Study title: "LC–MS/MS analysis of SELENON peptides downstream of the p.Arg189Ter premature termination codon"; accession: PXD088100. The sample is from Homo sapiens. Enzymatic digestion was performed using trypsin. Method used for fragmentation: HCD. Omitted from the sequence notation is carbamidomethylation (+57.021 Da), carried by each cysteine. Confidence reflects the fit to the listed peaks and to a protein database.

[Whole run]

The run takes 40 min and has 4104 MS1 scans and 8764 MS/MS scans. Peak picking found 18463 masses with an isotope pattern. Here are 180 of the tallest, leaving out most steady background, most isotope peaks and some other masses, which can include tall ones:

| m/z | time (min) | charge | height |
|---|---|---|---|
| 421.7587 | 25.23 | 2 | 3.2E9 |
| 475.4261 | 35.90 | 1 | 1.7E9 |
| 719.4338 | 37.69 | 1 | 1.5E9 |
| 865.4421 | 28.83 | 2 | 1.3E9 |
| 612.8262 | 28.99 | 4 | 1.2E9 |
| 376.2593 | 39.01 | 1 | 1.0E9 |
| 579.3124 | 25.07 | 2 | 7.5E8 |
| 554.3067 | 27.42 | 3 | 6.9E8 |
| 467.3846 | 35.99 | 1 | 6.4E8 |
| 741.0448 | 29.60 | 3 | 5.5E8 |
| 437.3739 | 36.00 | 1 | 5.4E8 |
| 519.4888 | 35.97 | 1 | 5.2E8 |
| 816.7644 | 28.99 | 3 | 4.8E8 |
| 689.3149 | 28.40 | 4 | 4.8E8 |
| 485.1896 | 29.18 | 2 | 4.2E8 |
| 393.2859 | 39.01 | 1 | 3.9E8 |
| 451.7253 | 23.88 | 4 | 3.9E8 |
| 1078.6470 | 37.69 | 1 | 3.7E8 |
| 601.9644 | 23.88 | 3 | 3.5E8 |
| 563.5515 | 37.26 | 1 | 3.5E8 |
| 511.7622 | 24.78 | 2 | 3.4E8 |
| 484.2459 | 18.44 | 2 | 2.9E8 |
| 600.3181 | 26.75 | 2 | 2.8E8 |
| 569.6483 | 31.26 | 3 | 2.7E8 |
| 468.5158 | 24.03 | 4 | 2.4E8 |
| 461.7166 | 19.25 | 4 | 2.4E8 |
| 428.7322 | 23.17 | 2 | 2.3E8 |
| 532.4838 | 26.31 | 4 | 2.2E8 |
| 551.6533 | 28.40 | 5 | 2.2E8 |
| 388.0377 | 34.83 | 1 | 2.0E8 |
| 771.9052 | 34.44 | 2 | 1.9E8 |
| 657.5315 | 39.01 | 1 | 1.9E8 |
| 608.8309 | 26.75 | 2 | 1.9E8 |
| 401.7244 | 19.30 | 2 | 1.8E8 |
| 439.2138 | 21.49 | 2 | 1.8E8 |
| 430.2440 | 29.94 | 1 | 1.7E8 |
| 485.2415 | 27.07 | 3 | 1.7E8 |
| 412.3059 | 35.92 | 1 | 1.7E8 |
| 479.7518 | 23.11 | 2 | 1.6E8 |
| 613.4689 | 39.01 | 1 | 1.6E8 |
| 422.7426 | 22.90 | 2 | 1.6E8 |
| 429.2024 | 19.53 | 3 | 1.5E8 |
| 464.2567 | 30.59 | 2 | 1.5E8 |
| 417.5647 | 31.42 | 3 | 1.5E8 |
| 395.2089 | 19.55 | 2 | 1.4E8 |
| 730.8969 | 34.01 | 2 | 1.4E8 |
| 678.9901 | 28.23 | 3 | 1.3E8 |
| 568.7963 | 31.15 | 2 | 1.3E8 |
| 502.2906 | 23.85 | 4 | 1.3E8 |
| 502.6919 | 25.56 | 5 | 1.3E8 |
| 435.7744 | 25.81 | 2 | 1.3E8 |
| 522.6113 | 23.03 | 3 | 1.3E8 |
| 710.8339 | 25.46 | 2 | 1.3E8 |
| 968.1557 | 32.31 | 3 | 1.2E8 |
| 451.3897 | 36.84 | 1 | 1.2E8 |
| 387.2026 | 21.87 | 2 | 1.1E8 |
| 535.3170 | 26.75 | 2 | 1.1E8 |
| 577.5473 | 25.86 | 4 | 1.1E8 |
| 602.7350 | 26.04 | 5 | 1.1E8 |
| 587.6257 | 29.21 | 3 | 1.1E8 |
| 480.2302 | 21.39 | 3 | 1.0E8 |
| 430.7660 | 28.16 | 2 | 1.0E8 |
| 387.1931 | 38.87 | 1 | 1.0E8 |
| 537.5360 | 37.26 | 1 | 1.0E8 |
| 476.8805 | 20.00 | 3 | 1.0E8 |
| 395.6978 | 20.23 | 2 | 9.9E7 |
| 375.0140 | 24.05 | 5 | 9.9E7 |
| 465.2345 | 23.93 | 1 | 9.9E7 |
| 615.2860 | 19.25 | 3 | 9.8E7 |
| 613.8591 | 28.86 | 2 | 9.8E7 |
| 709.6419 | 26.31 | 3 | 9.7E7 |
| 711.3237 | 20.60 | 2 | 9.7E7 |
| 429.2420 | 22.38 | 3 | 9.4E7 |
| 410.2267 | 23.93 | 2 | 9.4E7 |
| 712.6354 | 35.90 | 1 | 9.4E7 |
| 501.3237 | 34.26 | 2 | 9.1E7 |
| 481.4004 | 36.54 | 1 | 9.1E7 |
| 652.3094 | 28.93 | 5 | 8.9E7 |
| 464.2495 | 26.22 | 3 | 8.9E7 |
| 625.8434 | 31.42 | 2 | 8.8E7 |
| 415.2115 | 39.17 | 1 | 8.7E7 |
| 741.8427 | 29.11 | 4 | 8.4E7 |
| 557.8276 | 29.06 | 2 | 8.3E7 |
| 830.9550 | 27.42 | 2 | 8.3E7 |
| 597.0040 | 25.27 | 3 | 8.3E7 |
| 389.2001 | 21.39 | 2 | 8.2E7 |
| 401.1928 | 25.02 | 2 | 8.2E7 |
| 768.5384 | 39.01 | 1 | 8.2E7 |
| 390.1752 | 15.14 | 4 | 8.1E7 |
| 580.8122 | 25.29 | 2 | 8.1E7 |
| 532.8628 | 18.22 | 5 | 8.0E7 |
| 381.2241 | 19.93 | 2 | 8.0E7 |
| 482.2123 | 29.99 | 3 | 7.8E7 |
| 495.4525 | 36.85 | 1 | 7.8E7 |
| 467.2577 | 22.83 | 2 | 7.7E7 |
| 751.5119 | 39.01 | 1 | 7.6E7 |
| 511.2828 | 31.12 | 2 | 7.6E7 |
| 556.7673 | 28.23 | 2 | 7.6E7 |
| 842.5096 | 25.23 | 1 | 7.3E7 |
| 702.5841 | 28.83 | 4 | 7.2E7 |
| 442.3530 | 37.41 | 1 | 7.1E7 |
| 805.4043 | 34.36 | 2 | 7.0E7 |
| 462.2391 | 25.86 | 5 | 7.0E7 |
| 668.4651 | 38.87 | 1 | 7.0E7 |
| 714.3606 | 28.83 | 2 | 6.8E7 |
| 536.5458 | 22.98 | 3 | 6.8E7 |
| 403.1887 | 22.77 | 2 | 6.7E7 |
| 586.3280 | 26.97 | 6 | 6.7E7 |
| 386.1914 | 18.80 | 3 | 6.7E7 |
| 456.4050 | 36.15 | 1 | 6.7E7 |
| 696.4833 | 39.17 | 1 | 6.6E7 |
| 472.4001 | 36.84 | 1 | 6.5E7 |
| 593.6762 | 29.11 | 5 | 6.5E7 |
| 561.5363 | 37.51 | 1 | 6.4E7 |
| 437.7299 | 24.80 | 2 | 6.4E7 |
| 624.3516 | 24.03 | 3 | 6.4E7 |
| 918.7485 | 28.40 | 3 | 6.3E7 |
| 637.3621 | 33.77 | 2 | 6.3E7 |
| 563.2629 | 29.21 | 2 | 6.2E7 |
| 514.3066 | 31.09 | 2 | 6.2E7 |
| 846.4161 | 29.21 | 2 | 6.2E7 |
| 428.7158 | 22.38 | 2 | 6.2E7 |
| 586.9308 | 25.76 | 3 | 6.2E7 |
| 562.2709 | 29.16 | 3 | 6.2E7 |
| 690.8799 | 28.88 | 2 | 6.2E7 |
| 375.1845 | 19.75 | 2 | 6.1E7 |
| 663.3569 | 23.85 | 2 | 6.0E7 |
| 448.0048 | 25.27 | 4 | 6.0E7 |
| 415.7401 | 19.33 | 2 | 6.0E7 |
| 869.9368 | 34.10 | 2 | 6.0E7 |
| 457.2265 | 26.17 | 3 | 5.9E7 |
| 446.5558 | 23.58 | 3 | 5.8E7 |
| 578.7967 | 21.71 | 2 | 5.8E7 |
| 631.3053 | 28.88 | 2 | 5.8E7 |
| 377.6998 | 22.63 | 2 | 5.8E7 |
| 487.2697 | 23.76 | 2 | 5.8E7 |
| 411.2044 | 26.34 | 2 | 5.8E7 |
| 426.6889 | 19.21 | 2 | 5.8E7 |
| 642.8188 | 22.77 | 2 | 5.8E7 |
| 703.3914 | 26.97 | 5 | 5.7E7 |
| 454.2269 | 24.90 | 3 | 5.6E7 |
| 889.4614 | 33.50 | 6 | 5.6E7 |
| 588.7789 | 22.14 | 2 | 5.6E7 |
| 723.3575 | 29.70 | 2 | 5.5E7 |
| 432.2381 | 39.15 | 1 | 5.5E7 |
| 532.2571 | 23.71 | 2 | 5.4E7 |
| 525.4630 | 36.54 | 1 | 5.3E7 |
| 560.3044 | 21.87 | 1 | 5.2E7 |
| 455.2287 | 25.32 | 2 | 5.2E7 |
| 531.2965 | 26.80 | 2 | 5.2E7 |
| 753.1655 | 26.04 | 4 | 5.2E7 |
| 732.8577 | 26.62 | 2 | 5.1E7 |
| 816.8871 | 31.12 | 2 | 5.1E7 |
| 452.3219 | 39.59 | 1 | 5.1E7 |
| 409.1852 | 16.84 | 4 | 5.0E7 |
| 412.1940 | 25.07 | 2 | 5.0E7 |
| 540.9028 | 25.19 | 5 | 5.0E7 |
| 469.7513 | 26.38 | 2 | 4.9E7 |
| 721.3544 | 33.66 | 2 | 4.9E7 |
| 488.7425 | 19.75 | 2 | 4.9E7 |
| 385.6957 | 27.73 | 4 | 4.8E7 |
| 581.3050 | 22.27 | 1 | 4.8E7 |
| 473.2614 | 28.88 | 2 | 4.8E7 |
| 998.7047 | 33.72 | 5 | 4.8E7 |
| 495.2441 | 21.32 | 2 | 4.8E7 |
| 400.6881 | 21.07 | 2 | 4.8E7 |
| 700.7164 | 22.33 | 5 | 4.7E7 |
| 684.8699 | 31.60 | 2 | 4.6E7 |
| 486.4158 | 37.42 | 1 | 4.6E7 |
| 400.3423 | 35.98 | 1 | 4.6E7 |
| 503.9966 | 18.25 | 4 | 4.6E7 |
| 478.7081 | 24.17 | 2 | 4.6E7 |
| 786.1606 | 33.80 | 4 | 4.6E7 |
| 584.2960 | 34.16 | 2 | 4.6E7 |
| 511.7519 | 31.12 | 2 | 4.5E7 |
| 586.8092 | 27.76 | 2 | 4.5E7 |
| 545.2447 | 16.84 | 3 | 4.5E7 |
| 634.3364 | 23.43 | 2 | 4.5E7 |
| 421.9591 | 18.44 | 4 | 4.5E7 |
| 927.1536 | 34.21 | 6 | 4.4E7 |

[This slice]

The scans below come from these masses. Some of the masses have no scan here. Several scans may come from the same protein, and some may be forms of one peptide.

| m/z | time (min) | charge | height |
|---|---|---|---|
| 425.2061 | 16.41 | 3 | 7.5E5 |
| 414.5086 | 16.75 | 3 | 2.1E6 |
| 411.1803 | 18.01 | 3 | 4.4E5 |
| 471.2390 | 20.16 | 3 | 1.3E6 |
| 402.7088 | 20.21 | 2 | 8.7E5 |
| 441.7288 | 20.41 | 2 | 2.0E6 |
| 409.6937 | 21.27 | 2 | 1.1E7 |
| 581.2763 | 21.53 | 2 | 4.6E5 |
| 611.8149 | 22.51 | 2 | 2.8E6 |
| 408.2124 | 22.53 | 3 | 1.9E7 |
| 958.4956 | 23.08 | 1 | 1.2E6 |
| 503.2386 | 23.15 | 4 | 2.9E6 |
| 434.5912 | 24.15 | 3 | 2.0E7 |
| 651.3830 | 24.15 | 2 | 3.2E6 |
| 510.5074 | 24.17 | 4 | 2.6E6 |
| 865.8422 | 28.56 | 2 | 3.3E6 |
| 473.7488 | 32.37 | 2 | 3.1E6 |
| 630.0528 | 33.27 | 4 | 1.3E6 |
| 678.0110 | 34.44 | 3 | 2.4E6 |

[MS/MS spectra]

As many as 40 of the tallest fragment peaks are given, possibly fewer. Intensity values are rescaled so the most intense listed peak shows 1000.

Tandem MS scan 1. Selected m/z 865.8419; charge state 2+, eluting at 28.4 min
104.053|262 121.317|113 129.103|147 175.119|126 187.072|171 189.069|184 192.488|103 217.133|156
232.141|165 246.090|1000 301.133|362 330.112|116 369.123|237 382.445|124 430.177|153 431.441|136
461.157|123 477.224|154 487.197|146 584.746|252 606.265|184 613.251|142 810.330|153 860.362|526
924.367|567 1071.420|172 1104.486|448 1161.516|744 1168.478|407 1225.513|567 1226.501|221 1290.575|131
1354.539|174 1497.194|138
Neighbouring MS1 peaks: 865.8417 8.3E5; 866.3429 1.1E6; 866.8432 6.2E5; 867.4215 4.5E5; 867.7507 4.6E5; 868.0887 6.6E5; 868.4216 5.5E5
Possible identities: {"MGGMEGPFGGGM(ox)ENMGR": "99%"}
Fragment ions: 104.053 is Imm-M, 175.119 is y1, 187.072 is int EG, 189.069 is b2, 232.141 is y2, 246.090 is b3, 477.224 is y4, 584.746 is y11^2, 606.265 is y5, 613.251 is y12^2, 810.330 is y7, 860.362 is y9-64, 924.367 is y9, 1071.420 is y10, 1104.486 is y11-64, 1161.516 is y12-64, 1168.478 is y11, 1225.513 is y12, 1354.539 is y13

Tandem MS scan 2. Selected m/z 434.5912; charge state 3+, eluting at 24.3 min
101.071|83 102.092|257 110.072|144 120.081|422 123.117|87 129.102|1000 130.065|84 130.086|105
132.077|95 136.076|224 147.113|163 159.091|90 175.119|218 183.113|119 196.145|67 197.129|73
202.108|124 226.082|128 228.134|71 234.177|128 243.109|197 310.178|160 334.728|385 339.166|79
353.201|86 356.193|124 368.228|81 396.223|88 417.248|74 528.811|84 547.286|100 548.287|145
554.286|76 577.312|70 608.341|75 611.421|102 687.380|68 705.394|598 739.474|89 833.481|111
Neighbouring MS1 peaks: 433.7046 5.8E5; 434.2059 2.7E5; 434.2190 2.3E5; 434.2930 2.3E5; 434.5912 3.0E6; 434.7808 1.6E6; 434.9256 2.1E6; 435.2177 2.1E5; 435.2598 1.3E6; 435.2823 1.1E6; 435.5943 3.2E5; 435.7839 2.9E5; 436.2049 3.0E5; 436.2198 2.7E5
Possible identities: {"LNQLKPGLQYK": "99%"}
Fragment ions: 101.071 is Imm-Q, 129.102 is y1-18, 130.086 is y1-17, 136.076 is Imm-Y, 147.113 is y1, 228.134 is b2, 310.178 is y2, 339.166 is b3-17, 353.201 is y6^2, 356.193 is b3, 396.223 is int PGLQ, 417.248 is y7^2, 608.341 is y5, 705.394 is y6, 833.481 is y7

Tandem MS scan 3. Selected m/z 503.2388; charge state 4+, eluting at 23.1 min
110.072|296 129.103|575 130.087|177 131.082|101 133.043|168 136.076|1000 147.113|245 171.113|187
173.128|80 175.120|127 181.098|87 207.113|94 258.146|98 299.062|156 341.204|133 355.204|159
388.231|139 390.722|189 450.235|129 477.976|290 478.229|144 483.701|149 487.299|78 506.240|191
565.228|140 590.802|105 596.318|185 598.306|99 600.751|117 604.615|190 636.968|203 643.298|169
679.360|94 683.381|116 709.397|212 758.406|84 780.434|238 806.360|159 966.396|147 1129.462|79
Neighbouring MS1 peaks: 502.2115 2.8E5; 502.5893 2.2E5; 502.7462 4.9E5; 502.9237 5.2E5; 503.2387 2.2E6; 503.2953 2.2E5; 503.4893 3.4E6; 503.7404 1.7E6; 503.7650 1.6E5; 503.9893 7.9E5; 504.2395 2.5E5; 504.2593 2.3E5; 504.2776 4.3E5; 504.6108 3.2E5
Possible identities: {"TPSRPSALAYCYHCAQK": "99%"}
Fragment ions: 110.072 is Imm-H, 129.103 is y1-18, 130.087 is y1-17, 133.043 is Imm-C(cam), 136.076 is Imm-Y, 147.113 is y1, 171.113 is a2, 181.098 is b2-18, 258.146 is a3, 477.976 is y16^4, 478.229 is y16^4 13C, 483.701 is y7^2, 506.240 is y4, 565.228 is y8^2, 596.318 is int PSRPSA, 600.751 is y9^2, 604.615 is y15^3, 636.968 is y16^3, 643.298 is y5, 679.360 is b7-18, 806.360 is y6, 966.396 is y7, 1129.462 is y8

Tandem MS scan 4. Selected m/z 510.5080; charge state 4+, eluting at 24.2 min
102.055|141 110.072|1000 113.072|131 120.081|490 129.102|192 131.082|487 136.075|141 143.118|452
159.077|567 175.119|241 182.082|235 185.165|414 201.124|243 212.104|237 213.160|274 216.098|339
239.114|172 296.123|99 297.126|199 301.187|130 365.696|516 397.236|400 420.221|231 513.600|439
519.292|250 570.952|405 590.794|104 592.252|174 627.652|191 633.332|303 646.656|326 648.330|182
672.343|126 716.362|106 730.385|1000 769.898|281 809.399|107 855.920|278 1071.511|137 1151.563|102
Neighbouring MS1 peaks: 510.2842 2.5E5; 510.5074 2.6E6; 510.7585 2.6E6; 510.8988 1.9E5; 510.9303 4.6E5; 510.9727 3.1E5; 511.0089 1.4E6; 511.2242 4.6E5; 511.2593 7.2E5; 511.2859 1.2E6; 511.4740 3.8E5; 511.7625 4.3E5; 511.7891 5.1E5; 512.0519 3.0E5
Possible identities: {"TGGIGDSRPPSFHPNVASSR": "99%"}
Fragment ions: 110.072 is Imm-H, 120.081 is Imm-F, 131.082 is a2, 159.077 is b2, 175.119 is y1, 212.104 is int PN, 216.098 is b3, 365.696 is y7^2, 420.221 is y4, 513.600 is y14^3, 519.292 is y5, 570.952 is y16^3, 590.794 is y11-18^2, 627.652 is y18^3, 633.332 is y6, 646.656 is y19^3, 648.330 is y12^2, 730.385 is y7, 769.898 is y14^2, 855.920 is y16^2

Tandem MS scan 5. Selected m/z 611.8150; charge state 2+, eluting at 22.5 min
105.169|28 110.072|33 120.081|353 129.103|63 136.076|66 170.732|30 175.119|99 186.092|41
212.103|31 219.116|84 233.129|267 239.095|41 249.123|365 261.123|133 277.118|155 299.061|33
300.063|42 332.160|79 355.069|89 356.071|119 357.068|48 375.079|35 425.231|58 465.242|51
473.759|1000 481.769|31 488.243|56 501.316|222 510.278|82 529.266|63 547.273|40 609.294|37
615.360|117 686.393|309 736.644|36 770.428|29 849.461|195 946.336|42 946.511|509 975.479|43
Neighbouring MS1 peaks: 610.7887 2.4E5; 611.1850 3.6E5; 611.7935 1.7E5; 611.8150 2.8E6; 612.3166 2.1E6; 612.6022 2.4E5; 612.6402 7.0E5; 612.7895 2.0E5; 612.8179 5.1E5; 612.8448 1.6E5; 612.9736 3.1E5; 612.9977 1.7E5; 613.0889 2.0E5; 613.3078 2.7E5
Possible identities: {"FEPYANPTKR": "99%"}
Fragment ions: 120.081 is Imm-F, 136.076 is Imm-Y, 175.119 is y1, 212.103 is int NP, 233.129 is int PY-28, 249.123 is a2, 261.123 is int PY, 277.118 is b2, 332.160 is int PYA, 425.231 is y7^2, 465.242 is y8-17^2, 473.759 is y8^2, 501.316 is y4, 529.266 is y9-18^2, 615.360 is y5, 686.393 is y6, 849.461 is y7, 946.511 is y8

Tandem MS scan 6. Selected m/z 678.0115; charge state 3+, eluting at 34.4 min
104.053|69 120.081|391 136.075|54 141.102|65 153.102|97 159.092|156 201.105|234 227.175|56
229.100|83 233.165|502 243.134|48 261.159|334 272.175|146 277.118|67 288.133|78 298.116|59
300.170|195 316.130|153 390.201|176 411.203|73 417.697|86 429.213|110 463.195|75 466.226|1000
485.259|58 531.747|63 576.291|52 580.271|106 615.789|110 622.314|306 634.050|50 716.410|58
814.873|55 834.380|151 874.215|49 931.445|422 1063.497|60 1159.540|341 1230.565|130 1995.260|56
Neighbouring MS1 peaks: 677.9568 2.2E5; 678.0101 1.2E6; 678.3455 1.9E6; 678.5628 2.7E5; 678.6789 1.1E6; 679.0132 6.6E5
Possible identities: {"LFEWLIAPMPPDHFYR": "99%"}
Fragment ions: 104.053 is Imm-M, 120.081 is Imm-F, 136.075 is Imm-Y, 159.092 is Imm-W, 201.105 is int PM-28, 227.175 is int LI, 229.100 is int PM, 233.165 is a2, 261.159 is b2, 272.175 is int WL-28, 277.118 is int FE, 288.133 is int EW-28, 298.116 is int EW-18, 300.170 is int WL, 316.130 is int EW, 390.201 is b3, 411.203 is int EWL-18, 417.697 is y6^2, 429.213 is int EWL, 463.195 is int FEW, 466.226 is y7^2, 485.259 is y3, 531.747 is y8^2, 576.291 is b4, 580.271 is y9^2, 615.789 is y10^2, 622.314 is y4, 834.380 is y6, 931.445 is y7, 1159.540 is y9, 1230.565 is y10

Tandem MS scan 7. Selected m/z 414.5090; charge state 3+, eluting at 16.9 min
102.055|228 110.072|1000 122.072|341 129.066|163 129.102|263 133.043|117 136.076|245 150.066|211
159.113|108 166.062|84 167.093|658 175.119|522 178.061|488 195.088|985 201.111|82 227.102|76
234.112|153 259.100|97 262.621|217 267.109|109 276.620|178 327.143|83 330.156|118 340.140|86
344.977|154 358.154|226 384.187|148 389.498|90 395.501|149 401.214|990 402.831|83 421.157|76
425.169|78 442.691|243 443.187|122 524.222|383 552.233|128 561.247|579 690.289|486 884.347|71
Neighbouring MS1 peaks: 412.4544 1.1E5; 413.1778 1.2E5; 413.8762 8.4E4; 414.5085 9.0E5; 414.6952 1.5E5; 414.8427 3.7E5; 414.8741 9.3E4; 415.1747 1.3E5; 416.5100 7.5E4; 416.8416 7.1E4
Possible identities: {"GHYGHECPER": "99%"}
Fragment ions: 102.055 is Imm-E, 110.072 is Imm-H, 133.043 is Imm-C(cam), 136.076 is Imm-Y, 167.093 is a2, 175.119 is y1, 195.088 is b2, 201.111 is y3^2, 227.102 is int PE, 267.109 is int HE, 276.620 is b5^2, 330.156 is a3, 340.140 is b3-18, 358.154 is b3, 384.187 is y3-17, 395.501 is y9^3, 401.214 is y3, 421.157 is b7^2, 442.691 is y7^2, 524.222 is y8^2, 552.233 is b5, 561.247 is y4, 690.289 is y5

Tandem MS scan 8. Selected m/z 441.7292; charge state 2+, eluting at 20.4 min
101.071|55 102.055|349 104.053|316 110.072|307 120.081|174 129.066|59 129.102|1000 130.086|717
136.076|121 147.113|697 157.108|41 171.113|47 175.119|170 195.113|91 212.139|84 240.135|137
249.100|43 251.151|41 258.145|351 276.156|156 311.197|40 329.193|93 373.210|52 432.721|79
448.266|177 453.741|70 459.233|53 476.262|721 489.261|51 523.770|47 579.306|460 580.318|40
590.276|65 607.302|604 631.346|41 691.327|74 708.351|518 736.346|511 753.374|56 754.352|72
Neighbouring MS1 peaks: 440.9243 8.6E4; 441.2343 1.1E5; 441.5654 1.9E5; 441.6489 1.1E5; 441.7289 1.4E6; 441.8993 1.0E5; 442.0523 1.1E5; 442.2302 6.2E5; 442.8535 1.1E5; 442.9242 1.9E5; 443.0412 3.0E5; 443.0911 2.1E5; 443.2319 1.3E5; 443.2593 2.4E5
Possible identities: {"RTAFMEK": "95%"}
Fragment ions: 102.055 is Imm-E, 104.053 is Imm-M, 120.081 is Imm-F, 129.102 is y1-18, 130.086 is y1-17, 147.113 is y1, 258.145 is y2-18, 276.156 is y2, 329.193 is b3, 432.721 is parent-18^2, 448.266 is a4, 459.233 is b4-17, 476.262 is b4, 579.306 is a5, 590.276 is b5-17, 607.302 is b5, 708.351 is a6, 736.346 is b6

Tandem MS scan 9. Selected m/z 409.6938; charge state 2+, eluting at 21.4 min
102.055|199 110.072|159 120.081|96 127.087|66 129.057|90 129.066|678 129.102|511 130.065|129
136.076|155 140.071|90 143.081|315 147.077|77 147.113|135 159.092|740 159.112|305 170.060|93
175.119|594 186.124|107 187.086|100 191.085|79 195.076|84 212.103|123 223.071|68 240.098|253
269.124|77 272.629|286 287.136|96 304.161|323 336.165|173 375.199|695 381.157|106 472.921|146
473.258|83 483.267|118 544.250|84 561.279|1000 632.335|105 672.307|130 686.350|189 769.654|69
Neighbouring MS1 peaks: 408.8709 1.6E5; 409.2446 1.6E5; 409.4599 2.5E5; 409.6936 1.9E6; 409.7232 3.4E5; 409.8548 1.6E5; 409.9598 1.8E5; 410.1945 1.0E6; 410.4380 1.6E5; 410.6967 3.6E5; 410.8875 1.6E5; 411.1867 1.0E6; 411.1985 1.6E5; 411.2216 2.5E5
Possible identities: {"GAEWEAR": "45%", "GAEWAER": "5%"}
Fragment ions, assuming the first: 102.055 is Imm-E, 129.066 is b2, 159.092 is Imm-W, 175.119 is y1, 240.098 is b3-18, 272.629 is y4-17^2, 375.199 is y3, 544.250 is y4-17, 561.279 is y4, 672.307 is y5-18

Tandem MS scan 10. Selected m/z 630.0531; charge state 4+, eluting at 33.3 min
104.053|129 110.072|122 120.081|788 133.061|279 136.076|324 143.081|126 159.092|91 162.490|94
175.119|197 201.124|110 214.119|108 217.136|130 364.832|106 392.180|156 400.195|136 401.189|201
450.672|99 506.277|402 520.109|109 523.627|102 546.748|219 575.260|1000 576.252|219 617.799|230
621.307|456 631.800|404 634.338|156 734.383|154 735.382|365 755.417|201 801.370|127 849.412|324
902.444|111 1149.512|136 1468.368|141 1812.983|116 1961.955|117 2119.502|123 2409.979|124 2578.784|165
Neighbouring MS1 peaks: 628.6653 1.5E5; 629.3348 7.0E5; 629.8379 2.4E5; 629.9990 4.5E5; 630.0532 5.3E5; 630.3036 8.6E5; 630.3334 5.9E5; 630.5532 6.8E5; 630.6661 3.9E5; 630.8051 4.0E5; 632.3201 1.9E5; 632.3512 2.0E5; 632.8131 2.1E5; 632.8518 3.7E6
Possible identities: {"RQDHTYYQGLFSTADLDSMLR": "99%"}
Fragment ions: 104.053 is Imm-M, 110.072 is Imm-H, 120.081 is Imm-F, 136.076 is Imm-Y, 175.119 is y1, 364.832 is b8^3, 392.180 is b6-18^2, 400.195 is b3, 401.189 is b6^2, 506.277 is y4, 546.748 is b8^2, 575.260 is b9^2, 621.307 is y5, 631.800 is b10^2, 734.383 is y6, 801.370 is b6, 849.412 is y7, 902.444 is y8-18, 1149.512 is b9

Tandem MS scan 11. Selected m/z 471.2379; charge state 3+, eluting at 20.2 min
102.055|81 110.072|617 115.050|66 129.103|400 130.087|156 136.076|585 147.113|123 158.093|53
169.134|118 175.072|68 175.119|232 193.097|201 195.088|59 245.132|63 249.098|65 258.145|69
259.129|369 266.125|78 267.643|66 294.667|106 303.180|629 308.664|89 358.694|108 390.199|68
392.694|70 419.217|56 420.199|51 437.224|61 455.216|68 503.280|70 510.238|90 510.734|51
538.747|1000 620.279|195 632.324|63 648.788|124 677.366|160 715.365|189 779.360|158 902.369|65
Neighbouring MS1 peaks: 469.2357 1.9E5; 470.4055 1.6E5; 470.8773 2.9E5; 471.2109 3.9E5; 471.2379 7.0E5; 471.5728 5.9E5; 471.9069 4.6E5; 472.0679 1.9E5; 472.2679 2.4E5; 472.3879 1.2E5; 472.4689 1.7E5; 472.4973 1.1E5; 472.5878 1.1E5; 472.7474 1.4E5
Possible identities: {"HGKNPVM(ox)ELNEK": "99%"}
Fragment ions: 102.055 is Imm-E, 110.072 is Imm-H, 129.103 is y1-18, 130.087 is y1-17, 147.113 is y1, 195.088 is b2, 258.145 is y2-18, 259.129 is y2-17, 267.643 is b5^2, 308.664 is b6-17^2, 390.199 is y3, 419.217 is b4-18, 420.199 is b4-17, 437.224 is b4, 455.216 is b8^2, 503.280 is y4, 632.324 is y5, 715.365 is y6-64, 779.360 is y6

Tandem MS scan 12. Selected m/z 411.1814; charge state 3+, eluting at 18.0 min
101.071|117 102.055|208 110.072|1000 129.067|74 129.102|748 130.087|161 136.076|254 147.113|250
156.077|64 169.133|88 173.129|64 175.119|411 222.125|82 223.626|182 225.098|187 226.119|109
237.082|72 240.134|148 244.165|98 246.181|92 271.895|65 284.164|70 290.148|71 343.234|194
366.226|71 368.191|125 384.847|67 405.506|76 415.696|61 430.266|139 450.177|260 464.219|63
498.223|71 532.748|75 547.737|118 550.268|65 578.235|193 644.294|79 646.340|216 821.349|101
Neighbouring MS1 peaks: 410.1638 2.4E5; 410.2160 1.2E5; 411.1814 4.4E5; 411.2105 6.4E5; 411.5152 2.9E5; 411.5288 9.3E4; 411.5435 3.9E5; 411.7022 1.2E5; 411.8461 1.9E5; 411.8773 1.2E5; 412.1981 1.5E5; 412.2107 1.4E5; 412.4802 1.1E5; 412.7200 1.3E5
Possible identities: {"HSWDKQCDR": "99%"}
Fragment ions: 101.071 is Imm-Q, 110.072 is Imm-H, 175.119 is y1, 225.098 is b2, 290.148 is y2, 405.506 is parent-17^3, 450.177 is y3, 547.737 is y8^2, 578.235 is y4

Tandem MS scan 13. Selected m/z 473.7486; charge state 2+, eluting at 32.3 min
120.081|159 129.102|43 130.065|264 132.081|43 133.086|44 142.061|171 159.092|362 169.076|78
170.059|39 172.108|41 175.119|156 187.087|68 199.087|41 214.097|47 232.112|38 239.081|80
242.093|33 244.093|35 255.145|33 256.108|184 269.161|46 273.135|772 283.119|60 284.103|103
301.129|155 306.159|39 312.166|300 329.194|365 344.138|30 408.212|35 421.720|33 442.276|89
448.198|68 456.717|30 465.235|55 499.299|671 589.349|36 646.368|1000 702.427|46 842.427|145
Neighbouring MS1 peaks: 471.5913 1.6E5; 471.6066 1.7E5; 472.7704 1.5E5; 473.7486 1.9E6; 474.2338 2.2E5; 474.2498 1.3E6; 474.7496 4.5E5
Possible identities: unassigned

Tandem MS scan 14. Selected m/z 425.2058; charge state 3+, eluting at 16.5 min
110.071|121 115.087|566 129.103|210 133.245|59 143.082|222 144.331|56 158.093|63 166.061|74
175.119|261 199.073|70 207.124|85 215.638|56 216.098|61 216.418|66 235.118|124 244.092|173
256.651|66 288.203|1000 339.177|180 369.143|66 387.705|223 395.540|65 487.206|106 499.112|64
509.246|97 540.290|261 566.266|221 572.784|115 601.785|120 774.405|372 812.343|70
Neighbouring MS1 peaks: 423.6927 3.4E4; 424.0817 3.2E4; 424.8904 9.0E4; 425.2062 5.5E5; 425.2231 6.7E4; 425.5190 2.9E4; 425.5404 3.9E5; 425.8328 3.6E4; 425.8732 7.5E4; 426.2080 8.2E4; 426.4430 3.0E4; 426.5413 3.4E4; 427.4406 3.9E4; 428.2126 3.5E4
Possible identities: {"AANENPHHDIR": "99%"}
Fragment ions: 110.071 is Imm-H, 115.087 is a2, 143.082 is b2, 158.093 is y1-17, 175.119 is y1, 207.124 is int PH-28, 216.098 is int NE-28, 235.118 is int PH, 244.092 is int NE, 288.203 is y2, 339.177 is y5^2, 369.143 is b4-17, 387.705 is y6^2, 487.206 is int PHHD, 509.246 is y8^2, 540.290 is y4, 566.266 is y9^2, 601.785 is y10^2, 774.405 is y6

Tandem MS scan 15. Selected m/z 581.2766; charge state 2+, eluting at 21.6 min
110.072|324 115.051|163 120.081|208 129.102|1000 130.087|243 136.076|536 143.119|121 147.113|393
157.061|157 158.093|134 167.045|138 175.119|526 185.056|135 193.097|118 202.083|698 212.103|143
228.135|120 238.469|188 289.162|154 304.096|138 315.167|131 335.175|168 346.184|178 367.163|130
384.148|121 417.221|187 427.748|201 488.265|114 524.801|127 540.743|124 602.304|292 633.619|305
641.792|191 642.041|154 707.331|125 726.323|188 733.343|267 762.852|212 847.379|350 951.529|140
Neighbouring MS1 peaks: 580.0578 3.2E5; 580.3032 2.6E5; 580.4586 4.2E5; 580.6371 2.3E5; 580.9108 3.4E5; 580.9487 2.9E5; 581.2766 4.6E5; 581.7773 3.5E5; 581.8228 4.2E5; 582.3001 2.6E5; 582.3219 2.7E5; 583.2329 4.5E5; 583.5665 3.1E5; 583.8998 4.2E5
Possible identities: {"SNLNMNAAGNR": "99%"}
Fragment ions: 158.093 is y1-17, 175.119 is y1, 185.056 is b2-17, 202.083 is b2, 289.162 is y2, 315.167 is b3, 346.184 is y3, 417.221 is y4, 602.304 is y6, 733.343 is y7, 847.379 is y8

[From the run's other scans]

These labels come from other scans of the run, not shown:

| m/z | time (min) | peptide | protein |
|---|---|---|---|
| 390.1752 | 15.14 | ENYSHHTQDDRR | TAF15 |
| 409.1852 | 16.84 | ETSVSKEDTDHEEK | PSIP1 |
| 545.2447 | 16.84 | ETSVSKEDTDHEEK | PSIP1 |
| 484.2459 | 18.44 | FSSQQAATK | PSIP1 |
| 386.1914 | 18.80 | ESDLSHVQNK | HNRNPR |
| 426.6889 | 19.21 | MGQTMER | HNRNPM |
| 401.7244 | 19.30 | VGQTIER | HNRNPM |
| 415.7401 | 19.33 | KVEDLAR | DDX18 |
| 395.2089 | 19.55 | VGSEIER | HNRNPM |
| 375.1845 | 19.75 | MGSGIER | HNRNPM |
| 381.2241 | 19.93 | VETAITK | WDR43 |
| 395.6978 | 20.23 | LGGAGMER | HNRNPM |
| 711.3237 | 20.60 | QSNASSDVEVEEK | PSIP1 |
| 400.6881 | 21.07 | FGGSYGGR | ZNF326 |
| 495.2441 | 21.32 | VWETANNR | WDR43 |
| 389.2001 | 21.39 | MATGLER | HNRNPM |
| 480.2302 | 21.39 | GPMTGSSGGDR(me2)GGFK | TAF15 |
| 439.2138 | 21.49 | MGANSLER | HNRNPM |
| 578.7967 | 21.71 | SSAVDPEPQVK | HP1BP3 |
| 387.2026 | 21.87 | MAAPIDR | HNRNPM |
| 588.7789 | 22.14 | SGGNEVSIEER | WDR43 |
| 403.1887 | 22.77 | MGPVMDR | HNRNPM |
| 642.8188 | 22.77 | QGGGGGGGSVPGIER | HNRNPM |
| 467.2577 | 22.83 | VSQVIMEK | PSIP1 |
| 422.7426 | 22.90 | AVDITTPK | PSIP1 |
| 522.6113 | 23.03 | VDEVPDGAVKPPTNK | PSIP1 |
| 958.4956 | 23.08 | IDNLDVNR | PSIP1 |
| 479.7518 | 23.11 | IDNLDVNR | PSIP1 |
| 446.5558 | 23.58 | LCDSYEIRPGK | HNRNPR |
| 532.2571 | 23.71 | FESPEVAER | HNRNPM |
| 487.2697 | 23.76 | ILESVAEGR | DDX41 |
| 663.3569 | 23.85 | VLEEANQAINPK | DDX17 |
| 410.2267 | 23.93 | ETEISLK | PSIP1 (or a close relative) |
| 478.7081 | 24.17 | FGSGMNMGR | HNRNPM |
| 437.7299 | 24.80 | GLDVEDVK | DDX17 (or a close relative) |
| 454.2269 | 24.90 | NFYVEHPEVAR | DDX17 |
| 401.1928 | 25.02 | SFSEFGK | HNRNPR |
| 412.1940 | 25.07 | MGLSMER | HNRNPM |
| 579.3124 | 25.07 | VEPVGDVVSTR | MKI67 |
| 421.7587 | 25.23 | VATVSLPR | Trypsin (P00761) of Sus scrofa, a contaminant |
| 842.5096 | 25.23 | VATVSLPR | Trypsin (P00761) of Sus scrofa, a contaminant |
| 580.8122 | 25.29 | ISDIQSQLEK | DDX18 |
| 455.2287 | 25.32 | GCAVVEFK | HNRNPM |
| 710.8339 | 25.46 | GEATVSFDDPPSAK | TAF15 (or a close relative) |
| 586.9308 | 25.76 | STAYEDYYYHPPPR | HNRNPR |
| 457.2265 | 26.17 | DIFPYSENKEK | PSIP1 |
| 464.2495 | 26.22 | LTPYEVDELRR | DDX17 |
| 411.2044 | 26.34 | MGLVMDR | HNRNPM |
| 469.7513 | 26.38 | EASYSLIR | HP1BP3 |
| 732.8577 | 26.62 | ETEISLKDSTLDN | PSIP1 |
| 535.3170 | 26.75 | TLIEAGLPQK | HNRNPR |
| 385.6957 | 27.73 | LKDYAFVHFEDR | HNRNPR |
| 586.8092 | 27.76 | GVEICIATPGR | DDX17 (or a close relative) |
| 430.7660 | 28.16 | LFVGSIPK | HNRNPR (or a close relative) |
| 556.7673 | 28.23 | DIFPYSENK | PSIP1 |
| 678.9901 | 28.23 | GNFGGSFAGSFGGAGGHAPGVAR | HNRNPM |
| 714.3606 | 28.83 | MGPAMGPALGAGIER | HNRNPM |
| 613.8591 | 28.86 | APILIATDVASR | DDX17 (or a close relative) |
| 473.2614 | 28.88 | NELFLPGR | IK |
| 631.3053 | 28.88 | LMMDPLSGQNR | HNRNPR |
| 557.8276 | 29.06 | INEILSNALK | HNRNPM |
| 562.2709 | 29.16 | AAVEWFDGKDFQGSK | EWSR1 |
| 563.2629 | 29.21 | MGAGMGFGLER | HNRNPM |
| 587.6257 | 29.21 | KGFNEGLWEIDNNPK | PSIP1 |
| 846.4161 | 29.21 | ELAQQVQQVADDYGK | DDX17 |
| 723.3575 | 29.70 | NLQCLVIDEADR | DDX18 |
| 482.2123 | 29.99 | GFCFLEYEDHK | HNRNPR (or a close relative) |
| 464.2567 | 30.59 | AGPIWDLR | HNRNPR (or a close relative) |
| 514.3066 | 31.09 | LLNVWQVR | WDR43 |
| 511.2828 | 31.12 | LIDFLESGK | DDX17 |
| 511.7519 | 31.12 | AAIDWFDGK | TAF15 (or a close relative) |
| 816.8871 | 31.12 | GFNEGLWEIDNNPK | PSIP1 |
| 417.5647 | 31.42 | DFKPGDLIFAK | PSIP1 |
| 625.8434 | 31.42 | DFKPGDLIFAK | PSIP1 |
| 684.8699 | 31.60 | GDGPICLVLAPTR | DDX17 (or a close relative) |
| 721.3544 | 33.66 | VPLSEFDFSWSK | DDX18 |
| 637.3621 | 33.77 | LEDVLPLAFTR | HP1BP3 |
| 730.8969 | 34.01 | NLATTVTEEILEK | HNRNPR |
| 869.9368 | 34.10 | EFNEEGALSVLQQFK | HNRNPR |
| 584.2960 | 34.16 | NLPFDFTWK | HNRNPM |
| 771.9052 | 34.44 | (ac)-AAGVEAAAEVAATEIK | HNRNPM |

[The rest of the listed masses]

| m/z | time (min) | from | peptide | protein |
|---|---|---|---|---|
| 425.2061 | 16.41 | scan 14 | AANENPHHDIR | ZCCHC7 |
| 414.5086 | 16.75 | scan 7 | GHYGHECPER | ZCCHC7 |
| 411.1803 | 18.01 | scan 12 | HSWDKQCDR | ZCCHC7 |
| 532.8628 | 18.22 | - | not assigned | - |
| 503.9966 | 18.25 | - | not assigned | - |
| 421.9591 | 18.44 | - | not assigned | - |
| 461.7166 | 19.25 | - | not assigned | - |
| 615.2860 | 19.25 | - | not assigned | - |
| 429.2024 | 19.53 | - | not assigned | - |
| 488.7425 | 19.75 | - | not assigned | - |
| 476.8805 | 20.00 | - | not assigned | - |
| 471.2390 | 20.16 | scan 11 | HGKNPVM(ox)ELNEK | ILF3 |
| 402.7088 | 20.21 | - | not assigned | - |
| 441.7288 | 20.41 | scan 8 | RTAFMEK | RIOX1 |
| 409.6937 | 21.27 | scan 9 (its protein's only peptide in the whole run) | GAEWEAR (only a guess) | BICDL2, if the peptide is right (rests on one peptide) |
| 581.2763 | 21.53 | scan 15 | SNLNMNAAGNR | TDRD3 (or a close relative) |
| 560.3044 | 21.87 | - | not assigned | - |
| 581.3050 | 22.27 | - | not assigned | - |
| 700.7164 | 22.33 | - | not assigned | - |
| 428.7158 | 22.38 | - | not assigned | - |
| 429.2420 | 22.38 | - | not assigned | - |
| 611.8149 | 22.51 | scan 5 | FEPYANPTKR | HNRNPM |
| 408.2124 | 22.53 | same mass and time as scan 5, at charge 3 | FEPYANPTKR | HNRNPM |
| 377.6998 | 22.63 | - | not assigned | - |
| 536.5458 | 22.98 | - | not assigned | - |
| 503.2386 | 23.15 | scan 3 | TPSRPSALAYCYHCAQK | ZCCHC7 |
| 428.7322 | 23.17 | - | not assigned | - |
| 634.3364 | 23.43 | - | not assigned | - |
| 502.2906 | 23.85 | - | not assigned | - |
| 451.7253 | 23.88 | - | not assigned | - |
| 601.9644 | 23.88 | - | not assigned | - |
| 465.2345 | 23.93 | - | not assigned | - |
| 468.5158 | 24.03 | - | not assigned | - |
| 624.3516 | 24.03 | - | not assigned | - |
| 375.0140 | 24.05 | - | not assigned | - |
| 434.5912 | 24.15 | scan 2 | LNQLKPGLQYK | ILF3 |
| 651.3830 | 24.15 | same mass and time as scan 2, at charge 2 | LNQLKPGLQYK | ILF3 |
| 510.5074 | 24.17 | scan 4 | TGGIGDSRPPSFHPNVASSR | DVL1 |
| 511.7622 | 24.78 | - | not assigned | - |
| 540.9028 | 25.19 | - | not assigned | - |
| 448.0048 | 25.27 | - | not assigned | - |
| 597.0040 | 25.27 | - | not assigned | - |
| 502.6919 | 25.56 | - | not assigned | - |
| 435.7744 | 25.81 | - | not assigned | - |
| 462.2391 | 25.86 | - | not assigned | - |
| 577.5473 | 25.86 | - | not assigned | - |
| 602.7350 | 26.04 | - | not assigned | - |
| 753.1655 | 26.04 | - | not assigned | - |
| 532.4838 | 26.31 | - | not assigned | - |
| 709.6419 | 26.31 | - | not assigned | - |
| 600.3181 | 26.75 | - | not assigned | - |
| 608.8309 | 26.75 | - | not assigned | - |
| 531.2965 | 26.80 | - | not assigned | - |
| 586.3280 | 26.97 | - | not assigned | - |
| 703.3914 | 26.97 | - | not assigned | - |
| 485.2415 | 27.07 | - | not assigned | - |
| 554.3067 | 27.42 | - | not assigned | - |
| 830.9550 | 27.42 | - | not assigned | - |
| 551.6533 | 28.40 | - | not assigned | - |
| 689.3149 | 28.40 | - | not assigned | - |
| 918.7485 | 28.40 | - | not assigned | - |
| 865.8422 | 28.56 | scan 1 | MGGMEGPFGGGM(ox)ENMGR | HNRNPM |
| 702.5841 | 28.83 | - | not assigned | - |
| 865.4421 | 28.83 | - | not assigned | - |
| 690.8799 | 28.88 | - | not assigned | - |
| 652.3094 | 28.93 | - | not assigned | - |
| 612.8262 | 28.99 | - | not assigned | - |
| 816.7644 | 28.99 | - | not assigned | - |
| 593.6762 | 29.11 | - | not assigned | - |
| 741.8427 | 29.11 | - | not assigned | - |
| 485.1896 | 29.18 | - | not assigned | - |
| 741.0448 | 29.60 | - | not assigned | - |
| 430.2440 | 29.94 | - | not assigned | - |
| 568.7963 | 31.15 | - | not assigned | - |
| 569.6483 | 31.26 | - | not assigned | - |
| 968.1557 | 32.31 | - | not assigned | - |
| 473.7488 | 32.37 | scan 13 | not assigned | - |
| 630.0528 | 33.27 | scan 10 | RQDHTYYQGLFSTADLDSMLR | RIOX1 |
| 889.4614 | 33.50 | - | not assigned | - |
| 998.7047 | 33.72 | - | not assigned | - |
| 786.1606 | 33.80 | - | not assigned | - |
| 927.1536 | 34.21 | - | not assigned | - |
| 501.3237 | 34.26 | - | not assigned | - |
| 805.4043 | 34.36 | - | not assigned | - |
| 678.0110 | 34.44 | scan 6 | LFEWLIAPMPPDHFYR | RIOX1 |
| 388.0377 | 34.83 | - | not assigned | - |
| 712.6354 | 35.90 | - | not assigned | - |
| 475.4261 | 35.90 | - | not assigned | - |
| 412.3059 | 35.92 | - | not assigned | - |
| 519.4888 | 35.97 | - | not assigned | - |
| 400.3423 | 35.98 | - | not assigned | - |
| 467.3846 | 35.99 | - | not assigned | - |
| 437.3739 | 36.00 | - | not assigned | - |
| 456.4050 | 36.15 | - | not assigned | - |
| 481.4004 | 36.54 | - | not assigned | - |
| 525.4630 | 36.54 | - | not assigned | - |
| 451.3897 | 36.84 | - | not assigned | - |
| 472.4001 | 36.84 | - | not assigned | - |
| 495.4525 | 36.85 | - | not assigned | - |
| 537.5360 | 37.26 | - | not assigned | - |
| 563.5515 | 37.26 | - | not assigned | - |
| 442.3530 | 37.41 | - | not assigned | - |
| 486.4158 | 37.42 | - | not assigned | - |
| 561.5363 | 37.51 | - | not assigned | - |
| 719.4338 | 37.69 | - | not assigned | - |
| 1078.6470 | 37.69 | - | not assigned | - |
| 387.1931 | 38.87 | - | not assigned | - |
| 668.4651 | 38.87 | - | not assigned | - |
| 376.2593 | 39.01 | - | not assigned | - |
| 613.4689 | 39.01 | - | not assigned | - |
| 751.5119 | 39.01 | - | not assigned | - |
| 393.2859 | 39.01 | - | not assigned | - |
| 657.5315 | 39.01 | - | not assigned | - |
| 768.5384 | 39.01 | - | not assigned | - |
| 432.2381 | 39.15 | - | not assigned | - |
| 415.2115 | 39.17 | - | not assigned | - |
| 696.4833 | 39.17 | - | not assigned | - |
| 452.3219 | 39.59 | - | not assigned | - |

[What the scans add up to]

- Scans 1 and 5: 2 peptides of Heterogeneous nuclear ribonucleoprotein M (HNRNPM, P52272). These scans cover residues 61-70 and 346-362 of its 730 residues.
- Scans 2 and 11: 2 peptides of Interleukin enhancer-binding factor 3 (ILF3, Q12906). These scans cover residues 409-419 and 524-535 of its 894 residues.
- Scans 3, 7, 12 and 14: 4 peptides of Zinc finger CCHC domain-containing protein 7 (ZCCHC7, Q8N3Z6). These scans cover residues 300-308, 340-366 and 418-428 of its 543 residues.
- Scans 6, 8 and 10: 3 peptides of Ribosomal oxygenase 1 (RIOX1, Q9H6W3). These scans cover residues 205-220, 232-252 and 474-480 of its 641 residues.